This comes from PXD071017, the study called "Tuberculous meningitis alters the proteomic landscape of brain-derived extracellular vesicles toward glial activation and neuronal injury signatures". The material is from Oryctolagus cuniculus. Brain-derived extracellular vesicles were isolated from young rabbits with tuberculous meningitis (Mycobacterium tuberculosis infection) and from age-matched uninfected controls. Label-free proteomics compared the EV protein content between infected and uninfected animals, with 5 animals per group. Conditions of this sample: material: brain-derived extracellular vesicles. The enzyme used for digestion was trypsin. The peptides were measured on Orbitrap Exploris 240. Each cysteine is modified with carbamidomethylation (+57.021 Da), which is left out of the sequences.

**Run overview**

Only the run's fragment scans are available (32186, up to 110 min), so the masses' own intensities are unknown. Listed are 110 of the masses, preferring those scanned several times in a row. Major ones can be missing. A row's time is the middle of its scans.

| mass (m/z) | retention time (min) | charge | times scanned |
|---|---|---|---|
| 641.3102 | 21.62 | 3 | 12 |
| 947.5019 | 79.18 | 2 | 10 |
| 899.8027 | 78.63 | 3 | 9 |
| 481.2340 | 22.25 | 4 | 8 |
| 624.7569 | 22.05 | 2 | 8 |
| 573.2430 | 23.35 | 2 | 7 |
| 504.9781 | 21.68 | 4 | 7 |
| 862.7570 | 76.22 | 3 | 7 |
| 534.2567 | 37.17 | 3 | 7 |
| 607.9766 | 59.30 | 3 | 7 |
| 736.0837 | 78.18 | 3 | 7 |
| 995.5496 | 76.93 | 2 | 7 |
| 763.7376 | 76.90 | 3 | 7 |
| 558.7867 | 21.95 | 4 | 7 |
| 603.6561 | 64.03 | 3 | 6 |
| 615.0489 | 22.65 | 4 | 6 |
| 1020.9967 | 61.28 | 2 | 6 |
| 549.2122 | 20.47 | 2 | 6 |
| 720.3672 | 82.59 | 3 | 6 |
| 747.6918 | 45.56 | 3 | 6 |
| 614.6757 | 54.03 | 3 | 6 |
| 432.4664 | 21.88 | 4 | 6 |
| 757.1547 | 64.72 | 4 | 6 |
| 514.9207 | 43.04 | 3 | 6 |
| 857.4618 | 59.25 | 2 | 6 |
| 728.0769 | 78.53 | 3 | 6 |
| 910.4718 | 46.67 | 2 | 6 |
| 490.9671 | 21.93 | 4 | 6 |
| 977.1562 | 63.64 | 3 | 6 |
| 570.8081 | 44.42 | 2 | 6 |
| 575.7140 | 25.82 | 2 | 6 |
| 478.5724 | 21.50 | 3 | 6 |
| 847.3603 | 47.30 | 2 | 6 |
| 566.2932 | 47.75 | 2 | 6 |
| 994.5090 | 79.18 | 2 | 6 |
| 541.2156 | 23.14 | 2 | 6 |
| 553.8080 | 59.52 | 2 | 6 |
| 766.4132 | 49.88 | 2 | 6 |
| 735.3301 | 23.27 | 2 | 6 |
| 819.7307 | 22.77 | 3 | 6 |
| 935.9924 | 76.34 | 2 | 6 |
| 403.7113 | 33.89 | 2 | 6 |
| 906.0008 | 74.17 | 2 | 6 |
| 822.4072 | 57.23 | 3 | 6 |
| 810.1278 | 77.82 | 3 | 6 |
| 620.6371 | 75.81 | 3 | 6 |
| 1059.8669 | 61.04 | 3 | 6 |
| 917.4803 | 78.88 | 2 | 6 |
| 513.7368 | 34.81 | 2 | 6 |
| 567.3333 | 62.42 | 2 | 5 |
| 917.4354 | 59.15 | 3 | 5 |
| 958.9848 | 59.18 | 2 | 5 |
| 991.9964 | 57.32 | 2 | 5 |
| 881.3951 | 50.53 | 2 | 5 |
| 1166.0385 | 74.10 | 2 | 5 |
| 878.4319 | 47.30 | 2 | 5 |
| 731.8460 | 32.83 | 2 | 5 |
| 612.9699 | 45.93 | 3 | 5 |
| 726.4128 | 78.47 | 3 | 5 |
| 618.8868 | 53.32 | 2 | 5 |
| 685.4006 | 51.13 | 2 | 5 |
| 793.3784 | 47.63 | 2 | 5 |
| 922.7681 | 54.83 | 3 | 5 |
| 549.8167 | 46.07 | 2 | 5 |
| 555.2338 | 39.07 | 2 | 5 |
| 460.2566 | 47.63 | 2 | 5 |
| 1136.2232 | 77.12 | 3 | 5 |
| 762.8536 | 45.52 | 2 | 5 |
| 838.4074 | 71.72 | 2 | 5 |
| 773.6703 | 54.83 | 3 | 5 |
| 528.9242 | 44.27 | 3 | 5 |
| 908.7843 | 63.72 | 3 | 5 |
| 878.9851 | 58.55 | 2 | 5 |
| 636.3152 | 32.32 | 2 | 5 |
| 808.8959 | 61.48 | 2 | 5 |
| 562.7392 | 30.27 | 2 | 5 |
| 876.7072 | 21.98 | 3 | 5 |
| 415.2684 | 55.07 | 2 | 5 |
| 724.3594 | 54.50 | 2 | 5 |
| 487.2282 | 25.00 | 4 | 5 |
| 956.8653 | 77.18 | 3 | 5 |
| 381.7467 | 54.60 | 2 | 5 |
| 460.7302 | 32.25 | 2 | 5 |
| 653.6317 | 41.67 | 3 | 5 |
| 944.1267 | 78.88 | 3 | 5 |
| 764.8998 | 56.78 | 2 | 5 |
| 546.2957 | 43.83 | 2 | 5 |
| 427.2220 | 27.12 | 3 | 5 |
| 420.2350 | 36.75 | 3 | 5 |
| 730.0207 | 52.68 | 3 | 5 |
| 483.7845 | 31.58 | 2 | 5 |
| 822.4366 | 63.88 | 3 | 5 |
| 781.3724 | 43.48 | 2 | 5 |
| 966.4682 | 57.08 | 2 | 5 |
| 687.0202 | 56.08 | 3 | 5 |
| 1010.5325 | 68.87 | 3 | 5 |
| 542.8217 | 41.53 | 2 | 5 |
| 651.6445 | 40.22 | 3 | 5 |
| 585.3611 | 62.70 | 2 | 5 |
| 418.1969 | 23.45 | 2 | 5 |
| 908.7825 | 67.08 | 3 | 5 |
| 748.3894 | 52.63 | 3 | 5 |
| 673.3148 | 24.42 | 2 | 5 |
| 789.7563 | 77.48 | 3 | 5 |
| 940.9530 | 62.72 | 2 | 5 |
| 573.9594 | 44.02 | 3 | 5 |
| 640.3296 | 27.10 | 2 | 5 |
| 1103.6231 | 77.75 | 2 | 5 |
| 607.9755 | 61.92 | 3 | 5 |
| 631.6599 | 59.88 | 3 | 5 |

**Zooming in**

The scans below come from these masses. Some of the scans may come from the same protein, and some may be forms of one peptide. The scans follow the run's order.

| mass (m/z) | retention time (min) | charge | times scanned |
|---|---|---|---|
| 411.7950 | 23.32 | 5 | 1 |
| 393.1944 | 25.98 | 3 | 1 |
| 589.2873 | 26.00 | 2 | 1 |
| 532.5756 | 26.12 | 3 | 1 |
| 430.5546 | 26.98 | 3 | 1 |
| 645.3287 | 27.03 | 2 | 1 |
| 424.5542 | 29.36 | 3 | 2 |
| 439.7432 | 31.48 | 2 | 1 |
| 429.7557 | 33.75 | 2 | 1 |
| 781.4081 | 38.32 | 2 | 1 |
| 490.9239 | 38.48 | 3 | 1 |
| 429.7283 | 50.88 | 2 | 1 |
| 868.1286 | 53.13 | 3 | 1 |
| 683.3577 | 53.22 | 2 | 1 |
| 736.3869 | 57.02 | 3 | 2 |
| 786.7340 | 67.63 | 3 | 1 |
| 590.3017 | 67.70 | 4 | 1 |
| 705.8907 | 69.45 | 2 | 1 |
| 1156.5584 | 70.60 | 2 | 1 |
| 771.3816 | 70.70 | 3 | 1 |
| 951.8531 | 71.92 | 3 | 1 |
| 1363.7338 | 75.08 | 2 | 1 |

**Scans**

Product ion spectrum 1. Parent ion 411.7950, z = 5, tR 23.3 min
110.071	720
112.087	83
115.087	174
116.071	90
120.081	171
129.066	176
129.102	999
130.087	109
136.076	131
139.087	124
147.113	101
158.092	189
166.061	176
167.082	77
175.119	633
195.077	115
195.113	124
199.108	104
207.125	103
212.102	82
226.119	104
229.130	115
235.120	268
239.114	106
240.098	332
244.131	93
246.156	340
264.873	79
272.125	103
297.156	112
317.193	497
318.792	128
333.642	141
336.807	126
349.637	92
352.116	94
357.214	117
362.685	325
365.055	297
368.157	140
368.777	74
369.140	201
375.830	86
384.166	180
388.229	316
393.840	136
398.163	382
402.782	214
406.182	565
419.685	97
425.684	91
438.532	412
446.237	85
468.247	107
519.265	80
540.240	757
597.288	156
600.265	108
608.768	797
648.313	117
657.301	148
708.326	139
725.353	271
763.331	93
Putative IDs:
1) QQELKDPHCRDEMAAAR 0.99
Marked peaks: 175.119 = y1+ | 246.156 = y2+ | 317.193 = y3+ | 388.229 = y4+ | 519.265 = y5+ | 648.313 = y6+ | 763.331 = y7+ | 540.240 = y9++ | 608.768 = y10++ | 406.182 = y10+++ | 657.301 = y11++ | 438.532 = y11+++ | 158.092 = y1-NH3+ | 239.114 = b2-H2O+ | 240.098 = b2-NH3+ | 368.157 = b3-H2O+ | 369.140 = b3-NH3+ | 725.353 = b6-NH3+ | 362.685 = b6-H2O++ | 229.130 = a2+ | 207.125 = internal-PH-CO | 235.120 = internal-PH | 244.131 = internal-KD | 357.214 = internal-LKD | 110.071 = immonium H | 112.087 = immonium R-NH3

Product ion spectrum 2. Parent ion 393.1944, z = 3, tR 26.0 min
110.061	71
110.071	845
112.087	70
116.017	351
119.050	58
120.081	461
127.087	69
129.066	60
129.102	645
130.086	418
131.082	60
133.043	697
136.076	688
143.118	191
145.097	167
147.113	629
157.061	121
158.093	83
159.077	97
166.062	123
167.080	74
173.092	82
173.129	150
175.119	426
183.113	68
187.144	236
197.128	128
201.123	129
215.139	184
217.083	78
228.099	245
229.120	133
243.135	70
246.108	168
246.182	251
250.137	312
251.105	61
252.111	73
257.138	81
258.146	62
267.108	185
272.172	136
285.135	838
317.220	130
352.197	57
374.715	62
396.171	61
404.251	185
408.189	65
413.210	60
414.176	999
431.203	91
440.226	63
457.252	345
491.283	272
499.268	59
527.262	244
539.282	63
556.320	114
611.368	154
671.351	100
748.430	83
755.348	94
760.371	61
Putative IDs:
1) FHEICSSAVK 0.99
Marked peaks: 147.113 = y1+ | 246.182 = y2+ | 317.220 = y3+ | 404.251 = y4+ | 491.283 = y5+ | 285.135 = b2+ | 414.176 = b3+ | 527.262 = b4+ | 129.102 = y1-H2O+ | 130.086 = y1-NH3+ | 396.171 = b3-H2O+ | 257.138 = a2+ | 499.268 = a4+ | 131.082 = internal-SA-CO | 159.077 = internal-SA | 215.139 = internal-EI-CO | 228.099 = internal-SSA-H2O | 243.135 = internal-EI | 246.108 = internal-SSA | 258.146 = internal-SAV | 267.108 = internal-HE | 110.071 = immonium H | 120.081 = immonium F | 133.043 = immonium C(cam)

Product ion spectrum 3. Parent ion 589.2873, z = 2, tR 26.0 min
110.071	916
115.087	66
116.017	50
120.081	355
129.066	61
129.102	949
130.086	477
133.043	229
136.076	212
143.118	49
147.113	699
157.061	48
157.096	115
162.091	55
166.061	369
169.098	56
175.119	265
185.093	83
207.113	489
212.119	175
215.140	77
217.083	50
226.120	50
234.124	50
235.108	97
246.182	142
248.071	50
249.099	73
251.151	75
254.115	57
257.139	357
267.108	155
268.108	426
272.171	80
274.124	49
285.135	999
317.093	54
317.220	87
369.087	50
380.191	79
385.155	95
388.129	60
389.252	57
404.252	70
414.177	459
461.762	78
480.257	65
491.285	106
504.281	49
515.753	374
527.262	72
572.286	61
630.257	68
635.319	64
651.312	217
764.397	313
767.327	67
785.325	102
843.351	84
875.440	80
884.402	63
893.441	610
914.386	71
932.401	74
The same neutral mass as scan 2, at another charge and at about the same time. The peaks in common include scan 2's b2+, b3+, b4+, y1+, y2+, y3+, y4+ and y5+.
Putative IDs:
1) FHEICSSAVK 0.99
Marked peaks: 147.113 = y1+ | 246.182 = y2+ | 317.220 = y3+ | 404.252 = y4+ | 491.285 = y5+ | 651.312 = y6+ | 764.397 = y7+ | 893.441 = y8+ | 515.753 = y9++ | 285.135 = b2+ | 414.177 = b3+ | 527.262 = b4+ | 932.401 = b8+ | 129.102 = y1-H2O+ | 130.086 = y1-NH3+ | 875.440 = y8-H2O+ | 843.351 = b7-H2O+ | 914.386 = b8-H2O+ | 257.139 = a2+ | 248.071 = internal-CS | 249.099 = internal-HE-H2O | 267.108 = internal-HE | 274.124 = internal-IC | 380.191 = internal-HEI | 110.071 = immonium H | 120.081 = immonium F | 133.043 = immonium C(cam)

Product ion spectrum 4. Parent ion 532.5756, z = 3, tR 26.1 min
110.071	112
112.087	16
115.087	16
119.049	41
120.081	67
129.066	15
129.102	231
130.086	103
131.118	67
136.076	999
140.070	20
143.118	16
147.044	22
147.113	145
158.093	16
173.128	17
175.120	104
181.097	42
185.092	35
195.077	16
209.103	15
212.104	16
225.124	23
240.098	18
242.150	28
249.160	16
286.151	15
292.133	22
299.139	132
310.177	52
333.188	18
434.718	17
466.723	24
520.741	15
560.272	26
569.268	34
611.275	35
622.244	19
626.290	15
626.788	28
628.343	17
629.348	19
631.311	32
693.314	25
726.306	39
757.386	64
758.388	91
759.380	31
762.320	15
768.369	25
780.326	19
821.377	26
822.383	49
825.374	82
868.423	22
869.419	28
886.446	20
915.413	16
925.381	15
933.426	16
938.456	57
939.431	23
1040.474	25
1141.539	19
Putative IDs:
1) YYQTTGNHASYYK 0.99
Marked peaks: 147.113 = y1+ | 310.177 = y2+ | 560.272 = y4+ | 631.311 = y5+ | 768.369 = y6+ | 939.431 = y8+ | 1040.474 = y9+ | 520.741 = y9++ | 1141.539 = y10+ | 129.102 = y1-H2O+ | 130.086 = y1-NH3+ | 626.290 = y11-H2O++ | 626.788 = y11-NH3++ | 299.139 = a2+ | 209.103 = internal-HA | 110.071 = immonium H | 136.076 = immonium Y

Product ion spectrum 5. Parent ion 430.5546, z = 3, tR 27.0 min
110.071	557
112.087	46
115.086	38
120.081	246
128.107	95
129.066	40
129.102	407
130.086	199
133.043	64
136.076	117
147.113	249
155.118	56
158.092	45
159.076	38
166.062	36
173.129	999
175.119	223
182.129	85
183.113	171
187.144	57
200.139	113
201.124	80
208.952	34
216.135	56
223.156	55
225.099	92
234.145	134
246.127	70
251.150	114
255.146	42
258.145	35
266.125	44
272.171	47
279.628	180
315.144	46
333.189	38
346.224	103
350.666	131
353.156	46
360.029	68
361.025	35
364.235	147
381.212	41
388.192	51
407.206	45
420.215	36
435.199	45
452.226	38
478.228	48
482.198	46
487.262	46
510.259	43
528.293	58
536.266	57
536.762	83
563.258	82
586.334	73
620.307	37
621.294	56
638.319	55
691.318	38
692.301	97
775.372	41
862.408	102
Putative IDs:
1) SIQVSHQEFSK 0.99
Marked peaks: 147.113 = y1+ | 234.145 = y2+ | 381.212 = y3+ | 510.259 = y4+ | 638.319 = y5+ | 775.372 = y6+ | 388.192 = y6++ | 862.408 = y7+ | 201.124 = b2+ | 129.102 = y1-H2O+ | 130.086 = y1-NH3+ | 216.135 = y2-H2O+ | 620.307 = y5-H2O+ | 621.294 = y5-NH3+ | 536.266 = y9-H2O++ | 536.762 = y9-NH3++ | 183.113 = b2-H2O+ | 173.129 = a2+ | 225.099 = internal-SH | 266.125 = internal-HQ | 353.156 = internal-SHQ | 452.226 = internal-QVSH | 482.198 = internal-SHQE | 110.071 = immonium H | 120.081 = immonium F

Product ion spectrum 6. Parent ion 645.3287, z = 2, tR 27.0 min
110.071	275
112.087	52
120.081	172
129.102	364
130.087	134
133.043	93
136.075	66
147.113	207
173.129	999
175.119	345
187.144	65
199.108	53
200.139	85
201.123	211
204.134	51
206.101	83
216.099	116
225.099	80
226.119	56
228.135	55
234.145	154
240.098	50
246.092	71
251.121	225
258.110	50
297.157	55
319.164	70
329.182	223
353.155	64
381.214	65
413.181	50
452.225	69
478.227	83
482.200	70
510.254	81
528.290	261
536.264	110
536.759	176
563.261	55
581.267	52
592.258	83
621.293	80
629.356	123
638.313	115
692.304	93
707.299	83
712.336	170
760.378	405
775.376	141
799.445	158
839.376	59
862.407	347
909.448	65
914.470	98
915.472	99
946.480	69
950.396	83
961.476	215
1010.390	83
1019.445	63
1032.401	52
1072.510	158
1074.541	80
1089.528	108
The same neutral mass as scan 5, at another charge and at about the same time. Recurring here: scan 5's b2+, y1+, y2+, y3+, y4+, y5+, y6+ and y7+.
Putative IDs:
1) SIQVSHQEFSK 0.99
Marked peaks: 147.113 = y1+ | 234.145 = y2+ | 381.214 = y3+ | 510.254 = y4+ | 638.313 = y5+ | 775.376 = y6+ | 862.407 = y7+ | 961.476 = y8+ | 1089.528 = y9+ | 201.123 = b2+ | 329.182 = b3+ | 909.448 = b8+ | 129.102 = y1-H2O+ | 130.087 = y1-NH3+ | 621.293 = y5-NH3+ | 1072.510 = y9-NH3+ | 536.264 = y9-H2O++ | 536.759 = y9-NH3++ | 173.129 = a2+ | 200.139 = internal-QV-CO | 225.099 = internal-SH | 228.135 = internal-QV | 240.098 = internal-QE-H2O | 258.110 = internal-QE | 353.155 = internal-SHQ | 452.225 = internal-QVSH | 482.200 = internal-SHQE | 110.071 = immonium H | 120.081 = immonium F

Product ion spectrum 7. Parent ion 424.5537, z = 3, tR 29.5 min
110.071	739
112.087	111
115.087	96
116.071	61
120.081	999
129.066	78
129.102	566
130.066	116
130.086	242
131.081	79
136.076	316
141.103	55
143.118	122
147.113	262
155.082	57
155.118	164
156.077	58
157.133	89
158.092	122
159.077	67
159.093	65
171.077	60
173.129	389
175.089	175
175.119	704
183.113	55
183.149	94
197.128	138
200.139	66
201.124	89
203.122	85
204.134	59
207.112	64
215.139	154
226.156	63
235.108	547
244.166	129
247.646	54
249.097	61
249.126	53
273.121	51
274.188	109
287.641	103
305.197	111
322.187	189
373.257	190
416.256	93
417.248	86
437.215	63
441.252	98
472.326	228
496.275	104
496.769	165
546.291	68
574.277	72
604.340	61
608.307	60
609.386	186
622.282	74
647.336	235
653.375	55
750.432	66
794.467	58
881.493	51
Putative IDs:
1) DFQSGQHVVVR 0.99
Marked peaks: 175.119 = y1+ | 274.188 = y2+ | 373.257 = y3+ | 472.326 = y4+ | 609.386 = y5+ | 305.197 = y5++ | 794.467 = y7+ | 881.493 = y8+ | 441.252 = y8++ | 158.092 = y1-NH3+ | 496.275 = y9-H2O++ | 496.769 = y9-NH3++ | 235.108 = a2+ | 273.121 = internal-QSG | 110.071 = immonium H | 112.087 = immonium R-NH3 | 120.081 = immonium F

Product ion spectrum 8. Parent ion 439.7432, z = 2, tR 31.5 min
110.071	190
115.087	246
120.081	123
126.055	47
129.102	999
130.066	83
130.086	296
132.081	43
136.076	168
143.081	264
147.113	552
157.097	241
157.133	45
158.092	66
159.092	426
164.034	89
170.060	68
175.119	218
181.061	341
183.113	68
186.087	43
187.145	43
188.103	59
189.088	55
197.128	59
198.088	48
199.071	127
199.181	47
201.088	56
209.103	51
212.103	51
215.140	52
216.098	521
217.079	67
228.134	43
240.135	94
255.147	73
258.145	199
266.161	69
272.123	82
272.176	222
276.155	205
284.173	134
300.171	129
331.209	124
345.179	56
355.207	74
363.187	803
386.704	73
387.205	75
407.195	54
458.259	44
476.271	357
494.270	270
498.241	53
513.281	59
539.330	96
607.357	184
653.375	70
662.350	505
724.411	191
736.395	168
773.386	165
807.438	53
Putative IDs:
1) AAEIYGVR 0.90
Marked peaks: 175.119 = y1+ | 331.209 = y3+ | 494.270 = y4+ | 607.357 = y5+ | 736.395 = y6+ | 807.438 = y7+ | 143.081 = b2+ | 272.123 = b3+ | 158.092 = y1-NH3+ | 115.087 = a2+ | 136.076 = immonium Y

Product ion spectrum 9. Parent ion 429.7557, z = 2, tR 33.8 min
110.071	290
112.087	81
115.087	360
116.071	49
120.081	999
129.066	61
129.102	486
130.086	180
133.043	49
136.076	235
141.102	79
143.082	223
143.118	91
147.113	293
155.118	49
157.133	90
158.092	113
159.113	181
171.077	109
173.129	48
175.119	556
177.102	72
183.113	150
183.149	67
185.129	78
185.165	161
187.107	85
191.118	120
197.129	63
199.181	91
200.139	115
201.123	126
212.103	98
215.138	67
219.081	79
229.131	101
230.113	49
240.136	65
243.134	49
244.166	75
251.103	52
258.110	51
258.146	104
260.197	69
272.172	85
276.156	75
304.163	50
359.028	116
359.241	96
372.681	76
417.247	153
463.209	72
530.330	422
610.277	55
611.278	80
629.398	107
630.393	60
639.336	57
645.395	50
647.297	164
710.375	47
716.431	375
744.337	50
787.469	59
Putative IDs:
1) AASVLLER 0.99
Marked peaks: 175.119 = y1+ | 304.163 = y2+ | 417.247 = y3+ | 530.330 = y4+ | 629.398 = y5+ | 716.431 = y6+ | 787.469 = y7+ | 143.082 = b2+ | 230.113 = b3+ | 158.092 = y1-NH3+ | 212.103 = b3-H2O+ | 115.087 = a2+ | 240.136 = internal-ASV-H2O | 258.146 = internal-ASV | 112.087 = immonium R-NH3

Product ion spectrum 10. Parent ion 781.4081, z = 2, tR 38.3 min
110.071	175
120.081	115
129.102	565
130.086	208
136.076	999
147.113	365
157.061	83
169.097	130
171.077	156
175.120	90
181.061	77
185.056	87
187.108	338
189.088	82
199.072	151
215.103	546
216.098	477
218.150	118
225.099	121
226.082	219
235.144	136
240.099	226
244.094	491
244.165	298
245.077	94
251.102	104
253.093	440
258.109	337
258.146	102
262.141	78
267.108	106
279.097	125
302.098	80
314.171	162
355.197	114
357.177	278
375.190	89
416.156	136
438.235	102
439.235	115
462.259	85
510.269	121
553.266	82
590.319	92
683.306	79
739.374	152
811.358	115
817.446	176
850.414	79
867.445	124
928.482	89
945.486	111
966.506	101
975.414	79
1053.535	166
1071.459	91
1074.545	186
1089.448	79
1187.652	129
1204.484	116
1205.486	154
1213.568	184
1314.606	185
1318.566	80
Putative IDs:
1) STSVIEQGGIQTVDK 0.99
Marked peaks: 147.113 = y1+ | 262.141 = y2+ | 462.259 = y4+ | 590.319 = y5+ | 817.446 = y8+ | 1074.545 = y10+ | 189.088 = b2+ | 375.190 = b4+ | 129.102 = y1-H2O+ | 130.086 = y1-NH3+ | 928.482 = y9-NH3+ | 171.077 = b2-H2O+ | 258.109 = b3-H2O+ | 357.177 = b4-H2O+
Probably mixed in: VDVYDEGSYTCSVQTQHEPK (3+), giving 215.103 = b2+ | 244.165 = y2+ | 314.171 = b3+ | 510.269 = y4+ | 739.374 = y6+ | 966.506 = y8+ | 1053.535 = y9+ | 1213.568 = y10+

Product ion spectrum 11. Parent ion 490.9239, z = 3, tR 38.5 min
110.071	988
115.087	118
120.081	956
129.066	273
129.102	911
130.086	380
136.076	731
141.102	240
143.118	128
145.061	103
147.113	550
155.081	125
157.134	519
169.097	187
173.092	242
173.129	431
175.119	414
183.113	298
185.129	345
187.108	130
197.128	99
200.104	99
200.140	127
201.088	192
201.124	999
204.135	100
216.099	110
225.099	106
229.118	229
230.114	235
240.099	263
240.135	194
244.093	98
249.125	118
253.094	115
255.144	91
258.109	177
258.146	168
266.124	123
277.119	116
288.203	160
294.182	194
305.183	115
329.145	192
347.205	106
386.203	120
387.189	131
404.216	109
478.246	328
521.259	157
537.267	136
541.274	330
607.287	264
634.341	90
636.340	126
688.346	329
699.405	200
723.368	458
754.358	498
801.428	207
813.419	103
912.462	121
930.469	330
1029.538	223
Putative IDs:
1) IAEQVEIFHQEK 0.99
Marked peaks: 147.113 = y1+ | 404.216 = y3+ | 541.274 = y4+ | 688.346 = y5+ | 801.428 = y6+ | 930.469 = y7+ | 1029.538 = y8+ | 185.129 = b2+ | 129.102 = y1-H2O+ | 130.086 = y1-NH3+ | 258.146 = y2-H2O+ | 386.203 = y3-H2O+ | 387.189 = y3-NH3+ | 912.462 = y7-H2O+ | 157.134 = a2+ | 329.145 = internal-AEQ | 110.071 = immonium H | 120.081 = immonium F
Probably mixed in: EVFEMATR (2+), giving 175.119 = y1+ | 229.118 = b2+ | 347.205 = y3+ | 478.246 = y4+ | 607.287 = y5+ | 754.358 = y6+

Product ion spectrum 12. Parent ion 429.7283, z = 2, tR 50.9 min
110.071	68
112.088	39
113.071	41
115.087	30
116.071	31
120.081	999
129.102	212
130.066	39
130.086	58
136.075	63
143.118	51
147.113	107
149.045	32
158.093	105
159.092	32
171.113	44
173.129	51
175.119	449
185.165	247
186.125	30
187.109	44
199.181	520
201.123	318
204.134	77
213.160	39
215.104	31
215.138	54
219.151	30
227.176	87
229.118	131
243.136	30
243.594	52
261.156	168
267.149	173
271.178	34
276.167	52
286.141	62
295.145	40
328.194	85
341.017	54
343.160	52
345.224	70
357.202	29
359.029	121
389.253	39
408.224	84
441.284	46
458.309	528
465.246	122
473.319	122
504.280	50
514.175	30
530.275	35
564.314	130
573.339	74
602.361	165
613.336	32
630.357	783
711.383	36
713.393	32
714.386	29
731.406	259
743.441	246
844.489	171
Putative IDs:
1) FFVGFGGK 0.99
Marked peaks: 147.113 = y1+ | 204.134 = y2+ | 261.156 = y3+ | 408.224 = y4+ | 465.246 = y5+ | 564.314 = y6+ | 711.383 = y7+ | 295.145 = b2+ | 129.102 = y1-H2O+ | 130.086 = y1-NH3+ | 186.125 = y2-H2O+ | 187.109 = y2-NH3+ | 267.149 = a2+ | 120.081 = immonium F
Probably mixed in: LVDLLEEGLKR (3+), giving 175.119 = y1+ | 213.160 = b2+ | 473.319 = y4+ | 602.361 = y5+ | 731.406 = y6+ | 844.489 = y7+

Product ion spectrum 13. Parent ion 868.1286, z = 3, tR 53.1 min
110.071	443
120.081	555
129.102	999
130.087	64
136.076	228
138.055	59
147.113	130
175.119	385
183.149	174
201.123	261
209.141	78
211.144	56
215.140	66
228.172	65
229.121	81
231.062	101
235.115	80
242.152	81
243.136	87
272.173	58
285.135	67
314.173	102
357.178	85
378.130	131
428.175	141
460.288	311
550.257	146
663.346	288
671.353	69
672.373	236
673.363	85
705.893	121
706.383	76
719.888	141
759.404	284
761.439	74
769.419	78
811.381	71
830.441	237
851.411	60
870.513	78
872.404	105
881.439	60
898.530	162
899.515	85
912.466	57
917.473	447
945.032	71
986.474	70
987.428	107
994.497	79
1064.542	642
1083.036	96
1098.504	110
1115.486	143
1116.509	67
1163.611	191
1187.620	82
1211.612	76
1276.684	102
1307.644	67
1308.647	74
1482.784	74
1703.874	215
Putative IDs: not identified

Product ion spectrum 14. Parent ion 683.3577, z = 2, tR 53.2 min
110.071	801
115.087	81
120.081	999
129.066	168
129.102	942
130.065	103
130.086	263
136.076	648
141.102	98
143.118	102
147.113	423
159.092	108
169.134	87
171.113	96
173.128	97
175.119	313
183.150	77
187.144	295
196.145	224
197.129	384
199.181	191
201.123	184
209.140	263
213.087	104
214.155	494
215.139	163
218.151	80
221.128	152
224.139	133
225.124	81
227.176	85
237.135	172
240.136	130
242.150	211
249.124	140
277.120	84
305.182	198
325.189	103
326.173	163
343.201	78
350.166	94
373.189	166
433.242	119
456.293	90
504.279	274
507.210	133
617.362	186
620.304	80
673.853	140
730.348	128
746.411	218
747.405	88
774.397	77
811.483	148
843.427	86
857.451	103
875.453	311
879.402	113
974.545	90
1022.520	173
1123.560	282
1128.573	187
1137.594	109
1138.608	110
Putative IDs:
1) QLTFEEIAQSAK isolated at M+1 0.99
Marked peaks: 147.113 = y1+ | 218.151 = y2+ | 305.182 = y3+ | 433.242 = y4+ | 504.279 = y5+ | 617.362 = y6+ | 746.411 = y7+ | 875.453 = y8+ | 1022.520 = y9+ | 1123.560 = y10+ | 242.150 = b2+ | 343.201 = b3+ | 129.102 = y1-H2O+ | 130.086 = y1-NH3+ | 201.123 = y2-NH3+ | 857.451 = y8-H2O+ | 224.139 = b2-H2O+ | 225.124 = b2-NH3+ | 325.189 = b3-H2O+ | 326.173 = b3-NH3+ | 730.348 = b6-H2O+ | 843.427 = b7-H2O+ | 214.155 = a2+ | 673.853 = parent-H2O++ | 187.144 = internal-LT-CO | 197.129 = internal-LT-H2O | 215.139 = internal-LT | 221.128 = internal-TF-CO | 249.124 = internal-TF | 277.120 = internal-FE | 507.210 = internal-TFEE | 120.081 = immonium F

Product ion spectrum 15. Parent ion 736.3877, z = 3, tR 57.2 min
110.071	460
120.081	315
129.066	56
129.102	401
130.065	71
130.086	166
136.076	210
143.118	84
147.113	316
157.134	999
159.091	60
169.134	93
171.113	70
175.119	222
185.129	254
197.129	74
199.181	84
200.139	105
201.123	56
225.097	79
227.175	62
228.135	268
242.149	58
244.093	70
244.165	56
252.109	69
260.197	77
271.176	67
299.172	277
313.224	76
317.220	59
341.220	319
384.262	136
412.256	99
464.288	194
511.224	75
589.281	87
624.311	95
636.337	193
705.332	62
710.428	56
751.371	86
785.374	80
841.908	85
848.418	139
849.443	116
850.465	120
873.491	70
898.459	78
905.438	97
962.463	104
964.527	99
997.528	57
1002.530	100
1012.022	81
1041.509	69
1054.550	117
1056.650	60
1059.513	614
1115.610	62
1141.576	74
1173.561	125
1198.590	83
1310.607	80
Putative IDs:
1) NLALLVGWEQQGGEGPAALGAR 0.65
Marked peaks: 175.119 = y1+ | 228.135 = b2+ | 299.172 = b3+ | 412.256 = b4+ | 200.139 = a2+ | 271.176 = a3+ | 384.262 = a4+ | 159.091 = immonium W

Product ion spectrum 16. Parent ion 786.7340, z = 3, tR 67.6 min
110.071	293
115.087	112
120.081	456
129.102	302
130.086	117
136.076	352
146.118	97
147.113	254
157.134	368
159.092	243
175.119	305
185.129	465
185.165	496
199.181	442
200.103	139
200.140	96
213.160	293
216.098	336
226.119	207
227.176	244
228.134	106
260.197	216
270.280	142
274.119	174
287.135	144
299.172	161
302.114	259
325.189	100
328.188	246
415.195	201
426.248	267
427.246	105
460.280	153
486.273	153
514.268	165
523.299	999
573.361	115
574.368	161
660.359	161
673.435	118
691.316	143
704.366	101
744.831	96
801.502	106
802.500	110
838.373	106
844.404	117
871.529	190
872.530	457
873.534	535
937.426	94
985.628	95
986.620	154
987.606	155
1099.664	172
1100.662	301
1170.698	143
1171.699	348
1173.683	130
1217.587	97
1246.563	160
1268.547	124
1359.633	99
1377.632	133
Putative IDs:
1) LVDWIILQCAEDIEHPPPGR 0.90
Marked peaks: 175.119 = y1+ | 426.248 = y4+ | 523.299 = y5+ | 660.359 = y6+ | 1217.587 = y11+ | 1377.632 = y12+ | 213.160 = b2+ | 328.188 = b3+ | 514.268 = b4+ | 744.831 = y13-NH3++ | 185.165 = a2+ | 486.273 = a4+ | 415.195 = internal-DWI | 110.071 = immonium H | 159.092 = immonium W

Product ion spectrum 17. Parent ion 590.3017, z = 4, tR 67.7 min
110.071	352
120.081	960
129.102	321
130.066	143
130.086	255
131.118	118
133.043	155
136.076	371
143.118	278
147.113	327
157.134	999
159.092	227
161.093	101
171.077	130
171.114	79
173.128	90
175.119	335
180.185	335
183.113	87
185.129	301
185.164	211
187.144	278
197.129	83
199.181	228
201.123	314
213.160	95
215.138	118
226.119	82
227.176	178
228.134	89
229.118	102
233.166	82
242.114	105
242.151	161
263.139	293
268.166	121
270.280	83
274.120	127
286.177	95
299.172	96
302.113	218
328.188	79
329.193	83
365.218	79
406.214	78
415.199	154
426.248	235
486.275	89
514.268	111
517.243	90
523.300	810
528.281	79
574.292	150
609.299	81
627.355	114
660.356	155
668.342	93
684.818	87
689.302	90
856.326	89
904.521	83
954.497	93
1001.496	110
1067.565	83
Same neutral mass as scan 16, at another charge and at about the same time. The peaks in common include that scan's b2+, b3+, b4+, y1+, y4+, y5+ and y6+.
Putative IDs:
1) LVDWIILQCAEDIEHPPPGR 0.99
Marked peaks: 175.119 = y1+ | 329.193 = y3+ | 426.248 = y4+ | 523.300 = y5+ | 660.356 = y6+ | 609.299 = y11++ | 213.160 = b2+ | 328.188 = b3+ | 514.268 = b4+ | 627.355 = b5+ | 185.164 = a2+ | 486.275 = a4+ | 415.199 = internal-DWI | 528.281 = internal-DWII | 110.071 = immonium H | 133.043 = immonium C(cam) | 159.092 = immonium W

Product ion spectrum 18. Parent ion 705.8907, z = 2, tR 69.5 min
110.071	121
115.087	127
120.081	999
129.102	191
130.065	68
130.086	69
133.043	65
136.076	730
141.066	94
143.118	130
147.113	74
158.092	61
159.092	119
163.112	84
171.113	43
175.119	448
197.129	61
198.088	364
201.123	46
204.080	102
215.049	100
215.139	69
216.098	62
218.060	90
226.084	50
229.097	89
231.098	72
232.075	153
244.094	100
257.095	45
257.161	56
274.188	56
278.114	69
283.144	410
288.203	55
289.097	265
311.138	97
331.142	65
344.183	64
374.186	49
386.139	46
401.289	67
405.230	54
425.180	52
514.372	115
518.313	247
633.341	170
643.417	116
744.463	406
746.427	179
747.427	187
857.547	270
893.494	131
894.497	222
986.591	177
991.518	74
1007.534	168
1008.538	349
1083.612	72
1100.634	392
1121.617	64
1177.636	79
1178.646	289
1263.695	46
Putative IDs:
1) FYNELTEILLR 0.90
Marked peaks: 175.119 = y1+ | 288.203 = y2+ | 401.289 = y3+ | 514.372 = y4+ | 643.417 = y5+ | 744.463 = y6+ | 857.547 = y7+ | 986.591 = y8+ | 1100.634 = y9+ | 1263.695 = y10+ | 311.138 = b2+ | 425.180 = b3+ | 158.092 = y1-NH3+ | 1083.612 = y9-NH3+ | 283.144 = a2+ | 197.129 = internal-LT-H2O | 215.139 = internal-LT | 216.098 = internal-NE-CO | 226.084 = internal-NE-H2O | 231.098 = internal-TE | 244.094 = internal-NE | 278.114 = internal-YN | 344.183 = internal-ELT | 120.081 = immonium F | 136.076 = immonium Y
Probably mixed in: ACGLNFIDLMVR (2+), giving 232.075 = b2+ | 274.188 = y2+ | 289.097 = b3+ | 405.230 = y3+ | 518.313 = y4+ | 633.341 = y5+ | 746.427 = y6+ | 893.494 = y7+ | 1007.534 = y8+ | 1177.636 = y10+

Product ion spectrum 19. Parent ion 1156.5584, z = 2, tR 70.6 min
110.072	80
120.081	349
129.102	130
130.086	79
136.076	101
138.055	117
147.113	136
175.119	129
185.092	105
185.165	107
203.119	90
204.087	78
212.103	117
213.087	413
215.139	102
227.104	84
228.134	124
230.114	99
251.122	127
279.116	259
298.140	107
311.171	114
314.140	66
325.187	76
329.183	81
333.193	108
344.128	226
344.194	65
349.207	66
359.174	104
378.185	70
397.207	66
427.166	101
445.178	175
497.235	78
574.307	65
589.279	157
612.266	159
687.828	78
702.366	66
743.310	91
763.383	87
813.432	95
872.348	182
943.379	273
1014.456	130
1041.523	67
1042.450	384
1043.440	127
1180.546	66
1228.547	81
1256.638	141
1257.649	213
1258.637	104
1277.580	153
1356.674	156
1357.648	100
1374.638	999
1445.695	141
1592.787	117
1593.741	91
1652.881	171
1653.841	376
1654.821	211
Putative IDs:
1) FMVQTIFAPPNTSDMEAVWK 0.90
Marked peaks: 147.113 = y1+ | 333.193 = y2+ | 763.383 = y6+ | 1180.546 = y10+ | 1277.580 = y11+ | 1374.638 = y12+ | 687.828 = y12++ | 279.116 = b2+ | 378.185 = b3+ | 129.102 = y1-H2O+ | 130.086 = y1-NH3+ | 589.279 = b5-H2O+ | 702.366 = b6-H2O+ | 251.122 = a2+ | 311.171 = internal-VQT-H2O | 329.183 = internal-VQT | 359.174 = internal-MVQ | 497.235 = internal-PPNTS | 612.266 = internal-PPNTSD | 120.081 = immonium F

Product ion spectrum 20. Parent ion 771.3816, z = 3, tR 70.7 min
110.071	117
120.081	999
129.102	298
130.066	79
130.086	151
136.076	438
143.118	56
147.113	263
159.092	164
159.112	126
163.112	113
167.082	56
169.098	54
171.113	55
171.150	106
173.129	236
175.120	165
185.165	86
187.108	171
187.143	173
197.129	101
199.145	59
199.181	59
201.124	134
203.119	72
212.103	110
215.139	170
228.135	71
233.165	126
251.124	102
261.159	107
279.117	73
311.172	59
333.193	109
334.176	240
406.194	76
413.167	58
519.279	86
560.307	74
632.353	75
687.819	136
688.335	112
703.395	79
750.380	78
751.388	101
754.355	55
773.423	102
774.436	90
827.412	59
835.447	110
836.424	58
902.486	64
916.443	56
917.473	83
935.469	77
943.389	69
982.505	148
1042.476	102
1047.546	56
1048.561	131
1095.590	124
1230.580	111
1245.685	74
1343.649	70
The same neutral mass as scan 19, in a different charge state and at about the same time. The peaks in common include that scan's b2+, y1+, y2+ and y12++.
Putative IDs:
1) FMVQTIFAPPNTSDMEAVWK 0.60
Marked peaks: 147.113 = y1+ | 333.193 = y2+ | 687.819 = y12++ | 279.117 = b2+ | 129.102 = y1-H2O+ | 130.086 = y1-NH3+ | 251.124 = a2+ | 120.081 = immonium F | 159.092 = immonium W

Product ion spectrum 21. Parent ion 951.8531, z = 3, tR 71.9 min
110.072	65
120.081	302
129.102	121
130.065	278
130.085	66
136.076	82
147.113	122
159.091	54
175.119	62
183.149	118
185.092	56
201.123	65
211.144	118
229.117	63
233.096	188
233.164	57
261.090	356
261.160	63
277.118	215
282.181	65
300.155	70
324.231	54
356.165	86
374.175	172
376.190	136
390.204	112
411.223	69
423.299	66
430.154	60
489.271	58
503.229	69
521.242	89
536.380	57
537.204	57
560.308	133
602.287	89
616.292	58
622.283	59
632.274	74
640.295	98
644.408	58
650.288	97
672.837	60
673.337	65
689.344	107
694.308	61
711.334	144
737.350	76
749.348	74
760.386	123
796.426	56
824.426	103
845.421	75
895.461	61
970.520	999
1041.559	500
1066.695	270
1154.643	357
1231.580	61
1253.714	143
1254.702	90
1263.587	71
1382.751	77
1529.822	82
Putative IDs:
1) KAVMDHISDSFLETNVPLLVLIEAAK 0.60
Marked peaks: 147.113 = y1+ | 644.408 = y6+ | 1066.695 = y10+ | 1231.580 = b11+ | 616.292 = b11++ | 672.837 = b12++ | 737.350 = b13++ | 129.102 = y1-H2O+ | 130.085 = y1-NH3+ | 201.123 = y2-NH3+ | 282.181 = b3-NH3+ | 110.072 = immonium H | 120.081 = immonium F | 673.337 = b12++ iso1
Probably mixed in: EMIFEVLAPLAENDAIK (2+), giving 261.090 = b2+ | 374.175 = b3+ | 521.242 = b4+ | 560.308 = y5+ | 650.288 = b5+ | 689.344 = y6+ | 760.386 = y7+ | 970.520 = y9+ | 1041.559 = y10+ | 1154.643 = y11+ | 1253.714 = y12+ | 1382.751 = y13+ | 1529.822 = y14+

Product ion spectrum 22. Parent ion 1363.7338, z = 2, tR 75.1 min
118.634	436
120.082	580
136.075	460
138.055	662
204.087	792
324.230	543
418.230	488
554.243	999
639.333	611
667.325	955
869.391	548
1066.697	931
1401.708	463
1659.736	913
Putative IDs:
1) AVMDHISDSFLETNVPLLVLIEAAK isolated at M+1 0.60
Marked peaks: 418.230 = y4+ | 1066.697 = y10+ | 554.243 = b5+ | 667.325 = b6+ | 869.391 = b8+ | 1659.736 = b15+ | 639.333 = a6+ | 324.230 = internal-PLL | 120.082 = immonium F

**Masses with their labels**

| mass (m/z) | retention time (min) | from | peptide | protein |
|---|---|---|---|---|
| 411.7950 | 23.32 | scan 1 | QQELKDPHCRDEMAAAR | CTNNA2 |
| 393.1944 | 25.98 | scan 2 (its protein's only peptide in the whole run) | FHEICSSAVK | ARL6IP1 (rests on one peptide) |
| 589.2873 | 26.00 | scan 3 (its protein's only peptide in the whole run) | FHEICSSAVK | ARL6IP1 (rests on one peptide) |
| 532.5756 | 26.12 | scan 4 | YYQTTGNHASYYK | 26S proteasome non-ATPase regulatory subunit 13 (G1SM51) |
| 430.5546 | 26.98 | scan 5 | SIQVSHQEFSK | Programmed cell death 6-interacting protein (G1TEG8) |
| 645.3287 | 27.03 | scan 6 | SIQVSHQEFSK | Programmed cell death 6-interacting protein (G1TEG8) |
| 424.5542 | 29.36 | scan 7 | DFQSGQHVVVR | NSF |
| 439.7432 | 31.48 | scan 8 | AAEIYGVR | TAGLN3 |
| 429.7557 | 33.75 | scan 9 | AASVLLER | RBKS |
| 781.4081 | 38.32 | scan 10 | STSVIEQGGIQTVDK | Programmed cell death 6-interacting protein (G1TEG8) |
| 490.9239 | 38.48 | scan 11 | IAEQVEIFHQEK | CTNNA2 |
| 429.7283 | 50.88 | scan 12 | FFVGFGGK | RBKS |
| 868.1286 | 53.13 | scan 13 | not assigned | - |
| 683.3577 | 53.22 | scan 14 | QLTFEEIAQSAK isolated at M+1 | 26S proteasome non-ATPase regulatory subunit 13 (G1SM51) |
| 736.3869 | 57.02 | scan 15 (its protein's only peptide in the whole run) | NLALLVGWEQQGGEGPAALGAR (uncertain) | INTS5, if the peptide is right (rests on one peptide) |
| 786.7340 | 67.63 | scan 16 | LVDWIILQCAEDIEHPPPGR | TAGLN3 |
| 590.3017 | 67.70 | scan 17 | LVDWIILQCAEDIEHPPPGR | TAGLN3 |
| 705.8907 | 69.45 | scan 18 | FYNELTEILLR | Programmed cell death 6-interacting protein (G1TEG8) |
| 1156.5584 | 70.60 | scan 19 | FMVQTIFAPPNTSDMEAVWK | VAPA |
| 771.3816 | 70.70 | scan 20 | FMVQTIFAPPNTSDMEAVWK (uncertain) | VAPA, if the peptide is right |
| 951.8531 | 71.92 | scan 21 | KAVMDHISDSFLETNVPLLVLIEAAK (uncertain) | CTNNA2, if the peptide is right |
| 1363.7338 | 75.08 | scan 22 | AVMDHISDSFLETNVPLLVLIEAAK isolated at M+1 (uncertain) | CTNNA2, if the peptide is right |

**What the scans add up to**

- Scans 1 and 11: 2 peptides of Catenin alpha-2 (CTNNA2, A0A5F9D8X8). These scans cover residues 194-210 and 683-694 of its 905 residues. Scans 21 and 22 may belong here too.
- Scans 4 and 14: 2 peptides of 26S proteasome non-ATPase regulatory subunit 13 (G1SM51). These scans cover residues 130-142 and 258-269 of its 344 residues.
- Scans 5, 6, 10 and 18: 3 peptides of Programmed cell death 6-interacting protein (G1TEG8). These scans cover residues 400-414, 607-617 and 655-665 of its 847 residues.
- Scans 8, 16 and 17: 2 peptides of Transgelin-3 (TAGLN3, G1SKT8). These scans cover residues 30-49 and 99-106 of its 203 residues.
- Scans 9 and 12: 2 peptides of Ribokinase (RBKS, A0A5F9CE01). These scans cover residues 47-54 and 220-227 of its 332 residues.